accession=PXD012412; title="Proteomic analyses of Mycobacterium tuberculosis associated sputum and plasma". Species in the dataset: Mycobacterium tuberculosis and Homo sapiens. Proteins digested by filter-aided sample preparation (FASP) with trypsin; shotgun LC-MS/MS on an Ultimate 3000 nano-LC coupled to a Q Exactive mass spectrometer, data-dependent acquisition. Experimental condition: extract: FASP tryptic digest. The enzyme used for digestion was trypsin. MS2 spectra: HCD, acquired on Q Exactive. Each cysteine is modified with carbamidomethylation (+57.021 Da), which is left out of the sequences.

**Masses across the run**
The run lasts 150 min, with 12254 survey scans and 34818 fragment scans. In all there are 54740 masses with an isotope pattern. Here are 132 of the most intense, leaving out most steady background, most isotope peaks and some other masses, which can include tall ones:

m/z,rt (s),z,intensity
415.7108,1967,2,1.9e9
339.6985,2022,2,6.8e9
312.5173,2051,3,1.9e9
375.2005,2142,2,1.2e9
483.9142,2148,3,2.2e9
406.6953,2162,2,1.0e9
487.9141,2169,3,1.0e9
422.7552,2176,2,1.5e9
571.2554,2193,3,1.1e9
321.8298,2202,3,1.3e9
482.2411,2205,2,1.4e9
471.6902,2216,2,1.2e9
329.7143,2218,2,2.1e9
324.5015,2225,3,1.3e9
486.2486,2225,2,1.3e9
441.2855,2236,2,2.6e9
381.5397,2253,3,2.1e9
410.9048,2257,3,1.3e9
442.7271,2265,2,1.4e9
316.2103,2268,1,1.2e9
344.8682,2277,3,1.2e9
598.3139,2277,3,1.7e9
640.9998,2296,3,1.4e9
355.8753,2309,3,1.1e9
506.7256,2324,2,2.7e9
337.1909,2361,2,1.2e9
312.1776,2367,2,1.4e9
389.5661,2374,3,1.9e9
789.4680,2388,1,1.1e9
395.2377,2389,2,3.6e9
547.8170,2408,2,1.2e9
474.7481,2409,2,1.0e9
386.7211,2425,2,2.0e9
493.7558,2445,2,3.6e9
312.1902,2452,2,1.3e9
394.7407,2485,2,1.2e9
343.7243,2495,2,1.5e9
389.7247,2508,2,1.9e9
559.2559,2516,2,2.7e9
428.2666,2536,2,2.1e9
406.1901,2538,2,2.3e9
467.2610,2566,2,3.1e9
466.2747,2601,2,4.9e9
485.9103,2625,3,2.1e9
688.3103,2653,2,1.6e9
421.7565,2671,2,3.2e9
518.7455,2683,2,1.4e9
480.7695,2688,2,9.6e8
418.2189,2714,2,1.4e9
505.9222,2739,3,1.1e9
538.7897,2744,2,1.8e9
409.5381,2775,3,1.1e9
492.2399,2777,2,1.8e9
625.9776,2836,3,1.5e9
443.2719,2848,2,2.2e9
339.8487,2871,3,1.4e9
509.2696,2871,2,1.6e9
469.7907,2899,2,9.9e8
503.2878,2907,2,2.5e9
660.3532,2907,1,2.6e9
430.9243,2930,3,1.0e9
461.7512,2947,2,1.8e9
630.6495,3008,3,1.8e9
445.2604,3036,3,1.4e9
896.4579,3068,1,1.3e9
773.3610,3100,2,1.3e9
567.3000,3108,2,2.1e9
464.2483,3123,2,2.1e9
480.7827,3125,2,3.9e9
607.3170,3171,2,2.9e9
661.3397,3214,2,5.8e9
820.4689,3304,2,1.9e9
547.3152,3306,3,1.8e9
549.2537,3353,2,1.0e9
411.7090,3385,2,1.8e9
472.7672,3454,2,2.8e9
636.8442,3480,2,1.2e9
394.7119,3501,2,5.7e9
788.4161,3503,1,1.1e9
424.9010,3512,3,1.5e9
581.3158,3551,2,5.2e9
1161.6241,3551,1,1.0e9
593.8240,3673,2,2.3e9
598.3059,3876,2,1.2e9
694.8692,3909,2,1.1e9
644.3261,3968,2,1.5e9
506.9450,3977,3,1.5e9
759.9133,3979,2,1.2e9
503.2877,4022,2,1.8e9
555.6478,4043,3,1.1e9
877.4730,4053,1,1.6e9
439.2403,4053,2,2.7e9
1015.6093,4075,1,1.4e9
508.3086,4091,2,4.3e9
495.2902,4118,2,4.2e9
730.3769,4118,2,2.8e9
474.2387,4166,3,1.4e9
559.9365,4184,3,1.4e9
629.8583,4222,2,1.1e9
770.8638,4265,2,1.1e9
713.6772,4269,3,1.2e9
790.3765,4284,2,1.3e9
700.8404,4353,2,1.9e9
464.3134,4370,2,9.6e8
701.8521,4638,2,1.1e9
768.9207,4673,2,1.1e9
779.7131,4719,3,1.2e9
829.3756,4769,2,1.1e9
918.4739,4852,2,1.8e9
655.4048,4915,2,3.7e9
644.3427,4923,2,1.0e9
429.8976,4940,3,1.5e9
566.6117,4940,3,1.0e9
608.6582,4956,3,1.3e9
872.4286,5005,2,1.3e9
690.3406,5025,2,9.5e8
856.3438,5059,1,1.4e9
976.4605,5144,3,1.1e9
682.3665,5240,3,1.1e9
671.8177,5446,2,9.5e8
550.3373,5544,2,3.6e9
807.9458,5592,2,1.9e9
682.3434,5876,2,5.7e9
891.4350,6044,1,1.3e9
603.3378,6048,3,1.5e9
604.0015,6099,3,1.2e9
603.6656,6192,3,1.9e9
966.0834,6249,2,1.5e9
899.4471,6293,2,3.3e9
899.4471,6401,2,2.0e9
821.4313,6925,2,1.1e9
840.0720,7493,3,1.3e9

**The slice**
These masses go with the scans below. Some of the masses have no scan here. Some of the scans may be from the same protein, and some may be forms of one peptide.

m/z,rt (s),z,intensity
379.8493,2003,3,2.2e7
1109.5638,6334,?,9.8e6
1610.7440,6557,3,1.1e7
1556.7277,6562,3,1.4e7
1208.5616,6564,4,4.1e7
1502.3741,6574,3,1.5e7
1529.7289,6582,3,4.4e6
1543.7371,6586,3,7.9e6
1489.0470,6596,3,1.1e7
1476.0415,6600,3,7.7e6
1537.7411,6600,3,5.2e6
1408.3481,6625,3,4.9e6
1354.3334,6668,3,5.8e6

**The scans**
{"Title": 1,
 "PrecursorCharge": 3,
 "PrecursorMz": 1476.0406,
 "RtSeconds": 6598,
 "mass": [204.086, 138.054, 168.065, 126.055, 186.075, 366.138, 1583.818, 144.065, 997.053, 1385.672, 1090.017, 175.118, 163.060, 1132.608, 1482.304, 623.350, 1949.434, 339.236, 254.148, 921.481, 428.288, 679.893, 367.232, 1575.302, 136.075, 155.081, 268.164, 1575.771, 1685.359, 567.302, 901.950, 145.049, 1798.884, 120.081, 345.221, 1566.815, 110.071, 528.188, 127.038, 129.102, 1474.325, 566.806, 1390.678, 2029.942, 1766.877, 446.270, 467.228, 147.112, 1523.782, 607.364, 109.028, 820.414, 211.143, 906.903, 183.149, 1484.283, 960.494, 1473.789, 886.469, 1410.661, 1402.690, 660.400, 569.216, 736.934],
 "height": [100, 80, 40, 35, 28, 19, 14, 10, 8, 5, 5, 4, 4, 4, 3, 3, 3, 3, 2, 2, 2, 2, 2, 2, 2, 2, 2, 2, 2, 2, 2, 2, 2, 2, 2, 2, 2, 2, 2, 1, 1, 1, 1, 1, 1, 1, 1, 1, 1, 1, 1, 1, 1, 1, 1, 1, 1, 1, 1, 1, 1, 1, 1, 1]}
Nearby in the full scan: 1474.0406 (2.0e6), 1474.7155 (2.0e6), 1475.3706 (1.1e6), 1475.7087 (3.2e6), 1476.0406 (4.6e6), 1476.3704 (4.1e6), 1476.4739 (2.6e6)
Proposed peptides:
- LSLHRPALEDLLLGSEAN[Glycan:HexNAc4Hex4]LTCTLTGLR as its M+2 isotope, probable, 90%
Protein: Immunoglobulin alpha-2 heavy chain (P0DOX2) (or a close relative)
Ion assignments: imm(H) at 110.071 | oxonium HexNAc fragment at 138.054 | oxonium HexNAc fragment at 144.065 | oxonium HexNAc-2H2O at 168.065 | y1 at 175.118 | oxonium HexNAc-H2O at 186.075 | oxonium HexNAc at 204.086 | y3 at 345.221 | oxonium HexHexNAc at 366.138 | y4 at 446.270 | oxonium Hex2HexNAc at 528.188 | b10²⁺ at 566.806 | b5 at 607.364 | b11²⁺ at 623.350 | y6 at 660.400 | b12²⁺ at 679.893 | y8 at 921.481 | b10 at 1132.608 | Y0²⁺ at 1482.304 | Y1²⁺ at 1583.818 | Y2²⁺ at 1685.359

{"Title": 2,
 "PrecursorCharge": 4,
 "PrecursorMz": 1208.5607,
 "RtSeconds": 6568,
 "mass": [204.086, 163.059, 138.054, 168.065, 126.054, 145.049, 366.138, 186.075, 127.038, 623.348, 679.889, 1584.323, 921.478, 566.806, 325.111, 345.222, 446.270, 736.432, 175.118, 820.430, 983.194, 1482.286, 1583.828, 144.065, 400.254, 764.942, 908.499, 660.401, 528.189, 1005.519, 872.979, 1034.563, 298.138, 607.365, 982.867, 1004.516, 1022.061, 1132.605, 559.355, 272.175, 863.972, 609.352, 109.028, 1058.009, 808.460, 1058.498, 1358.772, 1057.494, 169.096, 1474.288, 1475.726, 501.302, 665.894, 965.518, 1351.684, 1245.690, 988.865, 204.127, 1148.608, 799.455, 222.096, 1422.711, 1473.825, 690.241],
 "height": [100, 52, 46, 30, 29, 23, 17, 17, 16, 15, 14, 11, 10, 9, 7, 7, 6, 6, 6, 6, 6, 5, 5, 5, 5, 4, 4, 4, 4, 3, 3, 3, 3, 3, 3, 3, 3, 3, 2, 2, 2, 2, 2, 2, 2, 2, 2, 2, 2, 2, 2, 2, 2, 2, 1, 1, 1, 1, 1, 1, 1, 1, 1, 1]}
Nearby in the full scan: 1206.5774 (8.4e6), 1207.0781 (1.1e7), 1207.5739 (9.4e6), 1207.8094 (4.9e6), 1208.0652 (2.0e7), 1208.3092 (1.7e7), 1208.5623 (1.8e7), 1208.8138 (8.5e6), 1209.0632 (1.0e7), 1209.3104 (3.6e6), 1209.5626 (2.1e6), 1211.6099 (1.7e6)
Proposed peptides:
- LSLHRPALEDLLLGSEANLTCTLTGLR carrying about 1867 Da of N-glycan of unsettled composition, taking the precursor as the M+1 isotope peak, probable, 90%
Protein: Immunoglobulin alpha-2 heavy chain (P0DOX2) (or a close relative)
Ion assignments: oxonium HexNAc fragment at 138.054 | oxonium HexNAc fragment at 144.065 | oxonium HexNAc-2H2O at 168.065 | int. PA at 169.096 | y1 at 175.118 | oxonium HexNAc-H2O at 186.075 | oxonium HexNAc at 204.086 | y3 at 345.222 | oxonium HexHexNAc at 366.138 | y4 at 446.270 | oxonium Hex2HexNAc at 528.189 | y5 at 559.355 | b10²⁺ at 566.806 | b5 at 607.365 | b11²⁺ at 623.348 | y6 at 660.401 | b12²⁺ at 679.889 | b13²⁺ at 736.432 | b14²⁺ at 764.942 | b15-H2O²⁺ at 799.455 | b15²⁺ at 808.460 | y7 at 820.430 | b16-H2O²⁺ at 863.972 | b16²⁺ at 872.979 | b17²⁺ at 908.499 | y8 at 921.478 | b18²⁺ at 965.518 | b19²⁺ at 1022.061 | y9 at 1034.563 | b10 at 1132.605 | y10 at 1148.608 | b11 at 1245.690 | b12 at 1358.772 | Y0²⁺ at 1482.286 | Y1²⁺ at 1583.828 | Y1²⁺ isotope at 1584.323

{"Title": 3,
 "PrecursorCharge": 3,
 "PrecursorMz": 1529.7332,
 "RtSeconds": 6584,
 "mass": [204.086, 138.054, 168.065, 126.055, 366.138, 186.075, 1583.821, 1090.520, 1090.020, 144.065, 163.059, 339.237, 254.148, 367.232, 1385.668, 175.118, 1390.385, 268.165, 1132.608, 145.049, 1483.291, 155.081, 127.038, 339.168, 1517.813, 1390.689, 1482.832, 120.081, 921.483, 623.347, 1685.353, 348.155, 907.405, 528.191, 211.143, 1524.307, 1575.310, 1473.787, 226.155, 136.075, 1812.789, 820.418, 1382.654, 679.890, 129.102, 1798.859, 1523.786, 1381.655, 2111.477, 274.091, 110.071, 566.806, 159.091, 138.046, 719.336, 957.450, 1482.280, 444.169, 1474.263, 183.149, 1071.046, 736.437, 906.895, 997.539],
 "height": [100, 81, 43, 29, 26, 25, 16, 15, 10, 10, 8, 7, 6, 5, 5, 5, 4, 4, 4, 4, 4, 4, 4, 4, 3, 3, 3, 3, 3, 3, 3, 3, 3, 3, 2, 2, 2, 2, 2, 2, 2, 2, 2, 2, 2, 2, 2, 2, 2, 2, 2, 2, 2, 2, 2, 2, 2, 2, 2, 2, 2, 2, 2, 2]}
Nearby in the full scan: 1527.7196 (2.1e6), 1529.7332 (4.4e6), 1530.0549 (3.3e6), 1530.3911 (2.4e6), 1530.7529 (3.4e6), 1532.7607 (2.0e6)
Proposed peptides:
- LSLHRPALEDLLLGSEAN[Glycan:HexNAc4Hex5]LTCTLTGLR as its M+1 isotope, probable, 90%
Protein: Immunoglobulin alpha-2 heavy chain (P0DOX2) (or a close relative)
Ion assignments: imm(H) at 110.071 | oxonium HexNAc fragment at 138.054 | oxonium HexNAc fragment at 144.065 | oxonium HexNAc-2H2O at 168.065 | y1 at 175.118 | oxonium HexNAc-H2O at 186.075 | oxonium HexNAc at 204.086 | oxonium HexHexNAc at 366.138 | oxonium Hex2HexNAc at 528.191 | b10²⁺ at 566.806 | b11²⁺ at 623.347 | b12²⁺ at 679.890 | b13²⁺ at 736.437 | y8 at 921.483 | b10 at 1132.608 | Y0²⁺ at 1482.280 | Y1²⁺ at 1583.821 | Y2²⁺ at 1685.353

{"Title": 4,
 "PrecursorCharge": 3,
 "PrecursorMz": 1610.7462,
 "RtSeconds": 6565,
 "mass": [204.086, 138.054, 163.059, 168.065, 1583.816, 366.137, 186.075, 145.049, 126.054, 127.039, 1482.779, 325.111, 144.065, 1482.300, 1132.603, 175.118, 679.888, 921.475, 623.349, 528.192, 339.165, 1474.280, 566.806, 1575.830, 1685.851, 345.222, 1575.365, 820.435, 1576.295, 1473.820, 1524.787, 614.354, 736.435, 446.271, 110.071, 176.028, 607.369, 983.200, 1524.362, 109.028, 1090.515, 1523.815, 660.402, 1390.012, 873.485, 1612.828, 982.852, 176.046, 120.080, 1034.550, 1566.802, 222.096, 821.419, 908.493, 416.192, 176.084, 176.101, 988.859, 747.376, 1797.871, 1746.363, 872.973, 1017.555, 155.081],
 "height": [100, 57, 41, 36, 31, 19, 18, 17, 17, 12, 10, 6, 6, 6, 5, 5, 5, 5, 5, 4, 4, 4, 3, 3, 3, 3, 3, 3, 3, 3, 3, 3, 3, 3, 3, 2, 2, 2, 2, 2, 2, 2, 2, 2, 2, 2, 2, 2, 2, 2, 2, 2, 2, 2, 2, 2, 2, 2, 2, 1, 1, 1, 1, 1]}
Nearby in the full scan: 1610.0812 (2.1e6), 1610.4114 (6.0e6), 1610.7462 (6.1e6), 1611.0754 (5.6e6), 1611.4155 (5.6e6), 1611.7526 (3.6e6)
Proposed peptides:
- LSLHRPALEDLLLGSEAN[Glycan:HexNAc2Hex9]LTCTLTGLR as its M+2 isotope, probable, 90%
Protein: Immunoglobulin alpha-2 heavy chain (P0DOX2) (or a close relative)
Ion assignments: imm(H) at 110.071 | oxonium HexNAc fragment at 138.054 | oxonium HexNAc fragment at 144.065 | oxonium HexNAc-2H2O at 168.065 | y1 at 175.118 | oxonium HexNAc-H2O at 186.075 | oxonium HexNAc at 204.086 | y3 at 345.222 | oxonium HexHexNAc at 366.137 | y4 at 446.271 | oxonium Hex2HexNAc at 528.192 | b10²⁺ at 566.806 | b5 at 607.369 | b11-H2O²⁺ at 614.354 | b11²⁺ at 623.349 | y6 at 660.402 | b12²⁺ at 679.888 | b13²⁺ at 736.435 | y7 at 820.435 | b16²⁺ at 872.973 | b17²⁺ at 908.493 | y8 at 921.475 | y9-NH3 at 1017.555 | y9 at 1034.550 | b10 at 1132.603 | Y0²⁺ at 1482.300 | Y1²⁺ at 1583.816

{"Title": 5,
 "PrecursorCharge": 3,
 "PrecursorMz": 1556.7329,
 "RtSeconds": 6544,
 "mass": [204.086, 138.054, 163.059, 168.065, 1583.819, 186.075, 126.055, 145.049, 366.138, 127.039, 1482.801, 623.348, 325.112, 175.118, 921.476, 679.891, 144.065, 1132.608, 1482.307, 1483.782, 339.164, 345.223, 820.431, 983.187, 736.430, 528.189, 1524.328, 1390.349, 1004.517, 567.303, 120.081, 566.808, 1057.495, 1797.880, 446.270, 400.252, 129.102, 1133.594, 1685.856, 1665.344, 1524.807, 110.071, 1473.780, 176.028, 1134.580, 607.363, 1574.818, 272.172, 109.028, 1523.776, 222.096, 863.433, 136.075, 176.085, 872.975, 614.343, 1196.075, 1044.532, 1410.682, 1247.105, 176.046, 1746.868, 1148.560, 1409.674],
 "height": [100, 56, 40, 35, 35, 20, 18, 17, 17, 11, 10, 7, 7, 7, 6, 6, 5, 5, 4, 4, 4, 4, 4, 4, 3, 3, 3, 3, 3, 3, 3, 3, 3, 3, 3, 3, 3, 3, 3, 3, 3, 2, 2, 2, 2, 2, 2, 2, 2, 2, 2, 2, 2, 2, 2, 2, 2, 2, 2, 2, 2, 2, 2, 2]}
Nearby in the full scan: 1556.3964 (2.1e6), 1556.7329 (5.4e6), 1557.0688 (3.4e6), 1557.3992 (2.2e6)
Proposed peptides:
- LSLHRPALEDLLLGSEAN[Glycan:HexNAc2Hex8]LTCTLTGLR as its M+2 isotope, probable, 90%
Protein: Immunoglobulin alpha-2 heavy chain (P0DOX2) (or a close relative)
Ion assignments: imm(H) at 110.071 | oxonium HexNAc fragment at 138.054 | oxonium HexNAc fragment at 144.065 | oxonium HexNAc-2H2O at 168.065 | y1 at 175.118 | oxonium HexNAc-H2O at 186.075 | oxonium HexNAc at 204.086 | y3 at 345.223 | oxonium HexHexNAc at 366.138 | y4 at 446.270 | oxonium Hex2HexNAc at 528.189 | b10²⁺ at 566.808 | b5 at 607.363 | b11-H2O²⁺ at 614.343 | b11²⁺ at 623.348 | b12²⁺ at 679.891 | b13²⁺ at 736.430 | y7 at 820.431 | b16²⁺ at 872.975 | y8 at 921.476 | b10 at 1132.608 | Y0²⁺ at 1482.307 | Y0²⁺ isotope at 1482.801 | Y1²⁺ at 1583.819

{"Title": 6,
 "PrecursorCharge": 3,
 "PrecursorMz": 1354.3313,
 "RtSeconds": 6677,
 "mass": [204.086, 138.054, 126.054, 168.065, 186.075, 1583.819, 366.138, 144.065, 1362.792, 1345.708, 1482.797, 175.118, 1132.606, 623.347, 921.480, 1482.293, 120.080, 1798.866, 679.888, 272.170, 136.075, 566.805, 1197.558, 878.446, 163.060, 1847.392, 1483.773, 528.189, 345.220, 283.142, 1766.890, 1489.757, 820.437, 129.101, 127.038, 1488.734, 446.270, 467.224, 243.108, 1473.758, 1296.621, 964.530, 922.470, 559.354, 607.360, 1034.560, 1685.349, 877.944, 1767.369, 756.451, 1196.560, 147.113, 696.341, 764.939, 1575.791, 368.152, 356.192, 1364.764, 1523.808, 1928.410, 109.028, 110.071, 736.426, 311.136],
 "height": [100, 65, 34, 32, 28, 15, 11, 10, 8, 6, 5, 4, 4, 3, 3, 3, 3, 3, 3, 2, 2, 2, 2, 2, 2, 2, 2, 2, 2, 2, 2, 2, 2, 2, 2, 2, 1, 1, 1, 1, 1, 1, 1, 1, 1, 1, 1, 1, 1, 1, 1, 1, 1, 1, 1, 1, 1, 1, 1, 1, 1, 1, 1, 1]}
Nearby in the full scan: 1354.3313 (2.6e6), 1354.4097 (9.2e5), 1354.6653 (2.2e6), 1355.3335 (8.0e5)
Proposed peptides:
- LSLHRPALEDLLLGSEAN[Glycan:HexNAc3Hex3]LTCTLTGLR as its M+2 isotope, probable, 90%
Protein: Immunoglobulin alpha-2 heavy chain (P0DOX2) (or a close relative)
Ion assignments: imm(H) at 110.071 | oxonium HexNAc fragment at 138.054 | oxonium HexNAc fragment at 144.065 | oxonium HexNAc-2H2O at 168.065 | y1 at 175.118 | oxonium HexNAc-H2O at 186.075 | oxonium HexNAc at 204.086 | y3 at 345.220 | oxonium HexHexNAc at 366.138 | y4 at 446.270 | oxonium Hex2HexNAc at 528.189 | y5 at 559.354 | b10²⁺ at 566.805 | b5 at 607.360 | b11²⁺ at 623.347 | b12²⁺ at 679.888 | b13²⁺ at 736.426 | b14²⁺ at 764.939 | y7 at 820.437 | y8 at 921.480 | y9 at 1034.560 | b10 at 1132.606 | Y0²⁺ at 1482.293 | Y0²⁺ isotope at 1482.797 | Y1²⁺ at 1583.819

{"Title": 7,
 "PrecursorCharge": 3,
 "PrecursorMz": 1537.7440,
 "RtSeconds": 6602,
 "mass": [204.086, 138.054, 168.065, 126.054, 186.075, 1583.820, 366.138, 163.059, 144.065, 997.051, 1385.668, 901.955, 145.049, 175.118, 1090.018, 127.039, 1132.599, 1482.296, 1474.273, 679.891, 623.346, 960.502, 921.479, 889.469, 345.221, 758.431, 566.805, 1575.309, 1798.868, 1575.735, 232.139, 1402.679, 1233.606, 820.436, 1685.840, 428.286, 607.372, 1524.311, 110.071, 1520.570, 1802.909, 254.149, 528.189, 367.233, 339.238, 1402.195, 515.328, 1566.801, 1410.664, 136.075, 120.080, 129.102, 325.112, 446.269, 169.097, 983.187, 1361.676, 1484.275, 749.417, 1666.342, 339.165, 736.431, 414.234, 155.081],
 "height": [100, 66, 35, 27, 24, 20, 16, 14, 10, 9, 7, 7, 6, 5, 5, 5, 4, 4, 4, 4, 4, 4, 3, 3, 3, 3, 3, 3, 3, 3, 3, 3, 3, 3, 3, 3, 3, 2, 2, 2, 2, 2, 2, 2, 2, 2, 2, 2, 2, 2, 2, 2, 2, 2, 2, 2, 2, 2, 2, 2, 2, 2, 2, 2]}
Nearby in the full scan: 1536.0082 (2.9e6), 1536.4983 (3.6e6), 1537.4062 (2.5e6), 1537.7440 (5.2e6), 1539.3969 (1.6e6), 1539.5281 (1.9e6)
Proposed peptides:
- LSLHRPALEDLLLGSEANLTCTLTGLR with an N-glycan of about 1648 Da, composition not settled, probable, 90%
Protein: Immunoglobulin alpha-2 heavy chain (P0DOX2) (or a close relative)
Ion assignments: imm(H) at 110.071 | oxonium HexNAc fragment at 138.054 | oxonium HexNAc fragment at 144.065 | oxonium HexNAc-2H2O at 168.065 | int. PA at 169.097 | y1 at 175.118 | oxonium HexNAc-H2O at 186.075 | oxonium HexNAc at 204.086 | y3 at 345.221 | oxonium HexHexNAc at 366.138 | y4 at 446.269 | oxonium Hex2HexNAc at 528.189 | b10²⁺ at 566.805 | b5 at 607.372 | b11²⁺ at 623.346 | b12²⁺ at 679.891 | b13²⁺ at 736.431 | b7-NH3 at 758.431 | y7 at 820.436 | y8 at 921.479 | b10 at 1132.599 | Y0²⁺ at 1482.296 | Y1²⁺ at 1583.820

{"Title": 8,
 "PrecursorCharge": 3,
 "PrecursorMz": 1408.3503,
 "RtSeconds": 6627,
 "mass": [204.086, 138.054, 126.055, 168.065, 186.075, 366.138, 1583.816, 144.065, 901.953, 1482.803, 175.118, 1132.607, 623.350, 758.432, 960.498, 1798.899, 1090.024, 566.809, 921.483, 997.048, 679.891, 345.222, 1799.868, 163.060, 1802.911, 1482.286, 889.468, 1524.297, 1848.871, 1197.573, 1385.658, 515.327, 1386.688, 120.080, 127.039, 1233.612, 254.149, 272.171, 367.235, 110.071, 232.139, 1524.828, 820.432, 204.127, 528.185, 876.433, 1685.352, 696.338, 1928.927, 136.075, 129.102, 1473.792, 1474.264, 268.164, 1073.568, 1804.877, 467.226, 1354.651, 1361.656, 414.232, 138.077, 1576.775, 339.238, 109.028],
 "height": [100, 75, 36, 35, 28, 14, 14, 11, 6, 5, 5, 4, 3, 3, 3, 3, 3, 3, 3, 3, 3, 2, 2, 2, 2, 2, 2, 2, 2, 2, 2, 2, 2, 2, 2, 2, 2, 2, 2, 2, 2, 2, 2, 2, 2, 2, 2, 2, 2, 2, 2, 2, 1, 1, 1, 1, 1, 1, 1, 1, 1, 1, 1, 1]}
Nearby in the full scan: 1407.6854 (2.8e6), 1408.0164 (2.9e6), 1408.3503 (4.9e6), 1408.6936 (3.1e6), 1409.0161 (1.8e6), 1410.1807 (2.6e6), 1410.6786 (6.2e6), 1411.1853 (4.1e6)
Proposed peptides: unassigned

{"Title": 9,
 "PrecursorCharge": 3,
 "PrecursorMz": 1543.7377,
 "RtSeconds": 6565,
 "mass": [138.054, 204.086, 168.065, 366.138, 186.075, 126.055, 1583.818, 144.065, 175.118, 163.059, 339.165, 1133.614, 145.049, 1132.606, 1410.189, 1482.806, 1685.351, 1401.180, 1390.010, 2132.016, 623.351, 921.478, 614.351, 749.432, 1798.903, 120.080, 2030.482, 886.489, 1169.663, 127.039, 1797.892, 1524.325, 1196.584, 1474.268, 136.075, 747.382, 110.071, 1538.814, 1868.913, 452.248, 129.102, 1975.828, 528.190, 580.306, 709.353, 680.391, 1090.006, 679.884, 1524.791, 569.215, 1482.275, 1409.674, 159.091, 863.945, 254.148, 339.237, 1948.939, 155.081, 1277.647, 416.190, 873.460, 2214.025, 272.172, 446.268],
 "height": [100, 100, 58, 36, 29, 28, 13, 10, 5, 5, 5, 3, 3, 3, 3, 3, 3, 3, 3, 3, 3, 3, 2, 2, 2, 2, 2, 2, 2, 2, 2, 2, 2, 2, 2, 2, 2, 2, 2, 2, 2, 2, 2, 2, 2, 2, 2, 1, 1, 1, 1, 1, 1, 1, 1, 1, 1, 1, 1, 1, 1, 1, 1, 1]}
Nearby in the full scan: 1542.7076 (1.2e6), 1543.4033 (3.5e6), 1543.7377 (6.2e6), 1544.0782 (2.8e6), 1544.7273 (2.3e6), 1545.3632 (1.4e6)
Proposed peptides: unknown

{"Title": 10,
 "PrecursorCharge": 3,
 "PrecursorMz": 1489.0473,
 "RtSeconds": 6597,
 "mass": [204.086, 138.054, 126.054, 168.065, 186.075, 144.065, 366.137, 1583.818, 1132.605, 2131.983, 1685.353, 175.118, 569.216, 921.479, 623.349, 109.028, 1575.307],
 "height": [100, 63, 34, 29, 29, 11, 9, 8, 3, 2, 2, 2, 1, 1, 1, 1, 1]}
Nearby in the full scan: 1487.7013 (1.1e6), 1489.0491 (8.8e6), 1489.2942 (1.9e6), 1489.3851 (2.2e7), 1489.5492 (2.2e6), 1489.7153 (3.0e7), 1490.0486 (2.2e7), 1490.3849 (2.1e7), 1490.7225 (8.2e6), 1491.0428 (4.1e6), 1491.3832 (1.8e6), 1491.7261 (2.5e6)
Proposed peptides: no reliable match

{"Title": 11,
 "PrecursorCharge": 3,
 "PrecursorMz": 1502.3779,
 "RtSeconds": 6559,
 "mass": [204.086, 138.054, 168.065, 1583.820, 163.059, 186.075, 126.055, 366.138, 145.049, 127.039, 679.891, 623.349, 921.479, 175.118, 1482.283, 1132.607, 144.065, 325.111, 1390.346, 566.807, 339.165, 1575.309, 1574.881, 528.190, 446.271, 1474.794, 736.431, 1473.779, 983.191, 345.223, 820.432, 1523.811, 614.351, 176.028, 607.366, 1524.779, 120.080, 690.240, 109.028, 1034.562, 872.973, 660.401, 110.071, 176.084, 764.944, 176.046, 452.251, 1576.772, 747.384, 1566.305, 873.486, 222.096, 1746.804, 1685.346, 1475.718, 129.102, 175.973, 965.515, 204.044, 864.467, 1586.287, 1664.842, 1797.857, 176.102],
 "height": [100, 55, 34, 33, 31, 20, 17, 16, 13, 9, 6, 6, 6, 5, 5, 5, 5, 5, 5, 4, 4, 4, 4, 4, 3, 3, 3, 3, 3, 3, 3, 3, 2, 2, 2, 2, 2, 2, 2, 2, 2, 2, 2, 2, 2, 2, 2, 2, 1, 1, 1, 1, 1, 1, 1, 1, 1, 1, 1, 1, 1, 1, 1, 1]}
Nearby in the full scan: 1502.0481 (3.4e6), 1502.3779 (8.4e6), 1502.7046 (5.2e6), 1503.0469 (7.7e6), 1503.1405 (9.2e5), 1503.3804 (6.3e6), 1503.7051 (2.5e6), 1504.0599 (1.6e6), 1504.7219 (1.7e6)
Proposed peptides: unassigned

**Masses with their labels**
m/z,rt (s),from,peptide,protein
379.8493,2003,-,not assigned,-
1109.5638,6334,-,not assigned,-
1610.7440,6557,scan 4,LSLHRPALEDLLLGSEAN[Glycan:HexNAc2Hex9]LTCTLTGLR as its M+2 isotope,Immunoglobulin alpha-2 heavy chain (P0DOX2) (or a close relative)
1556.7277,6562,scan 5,LSLHRPALEDLLLGSEAN[Glycan:HexNAc2Hex8]LTCTLTGLR as its M+2 isotope,Immunoglobulin alpha-2 heavy chain (P0DOX2) (or a close relative)
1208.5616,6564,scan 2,"LSLHRPALEDLLLGSEANLTCTLTGLR carrying about 1867 Da of N-glycan of unsettled composition, taking the precursor as the M+1 isotope peak",Immunoglobulin alpha-2 heavy chain (P0DOX2) (or a close relative)
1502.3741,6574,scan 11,not assigned,-
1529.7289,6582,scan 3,LSLHRPALEDLLLGSEAN[Glycan:HexNAc4Hex5]LTCTLTGLR as its M+1 isotope,Immunoglobulin alpha-2 heavy chain (P0DOX2) (or a close relative)
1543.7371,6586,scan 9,not assigned,-
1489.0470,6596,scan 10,not assigned,-
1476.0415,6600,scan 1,LSLHRPALEDLLLGSEAN[Glycan:HexNAc4Hex4]LTCTLTGLR as its M+2 isotope,Immunoglobulin alpha-2 heavy chain (P0DOX2) (or a close relative)
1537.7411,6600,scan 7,LSLHRPALEDLLLGSEANLTCTLTGLR plus an N-glycan near 1648 Da; its composition is open,Immunoglobulin alpha-2 heavy chain (P0DOX2) (or a close relative)
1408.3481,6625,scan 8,not assigned,-
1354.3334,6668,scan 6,LSLHRPALEDLLLGSEAN[Glycan:HexNAc3Hex3]LTCTLTGLR as its M+2 isotope,Immunoglobulin alpha-2 heavy chain (P0DOX2) (or a close relative)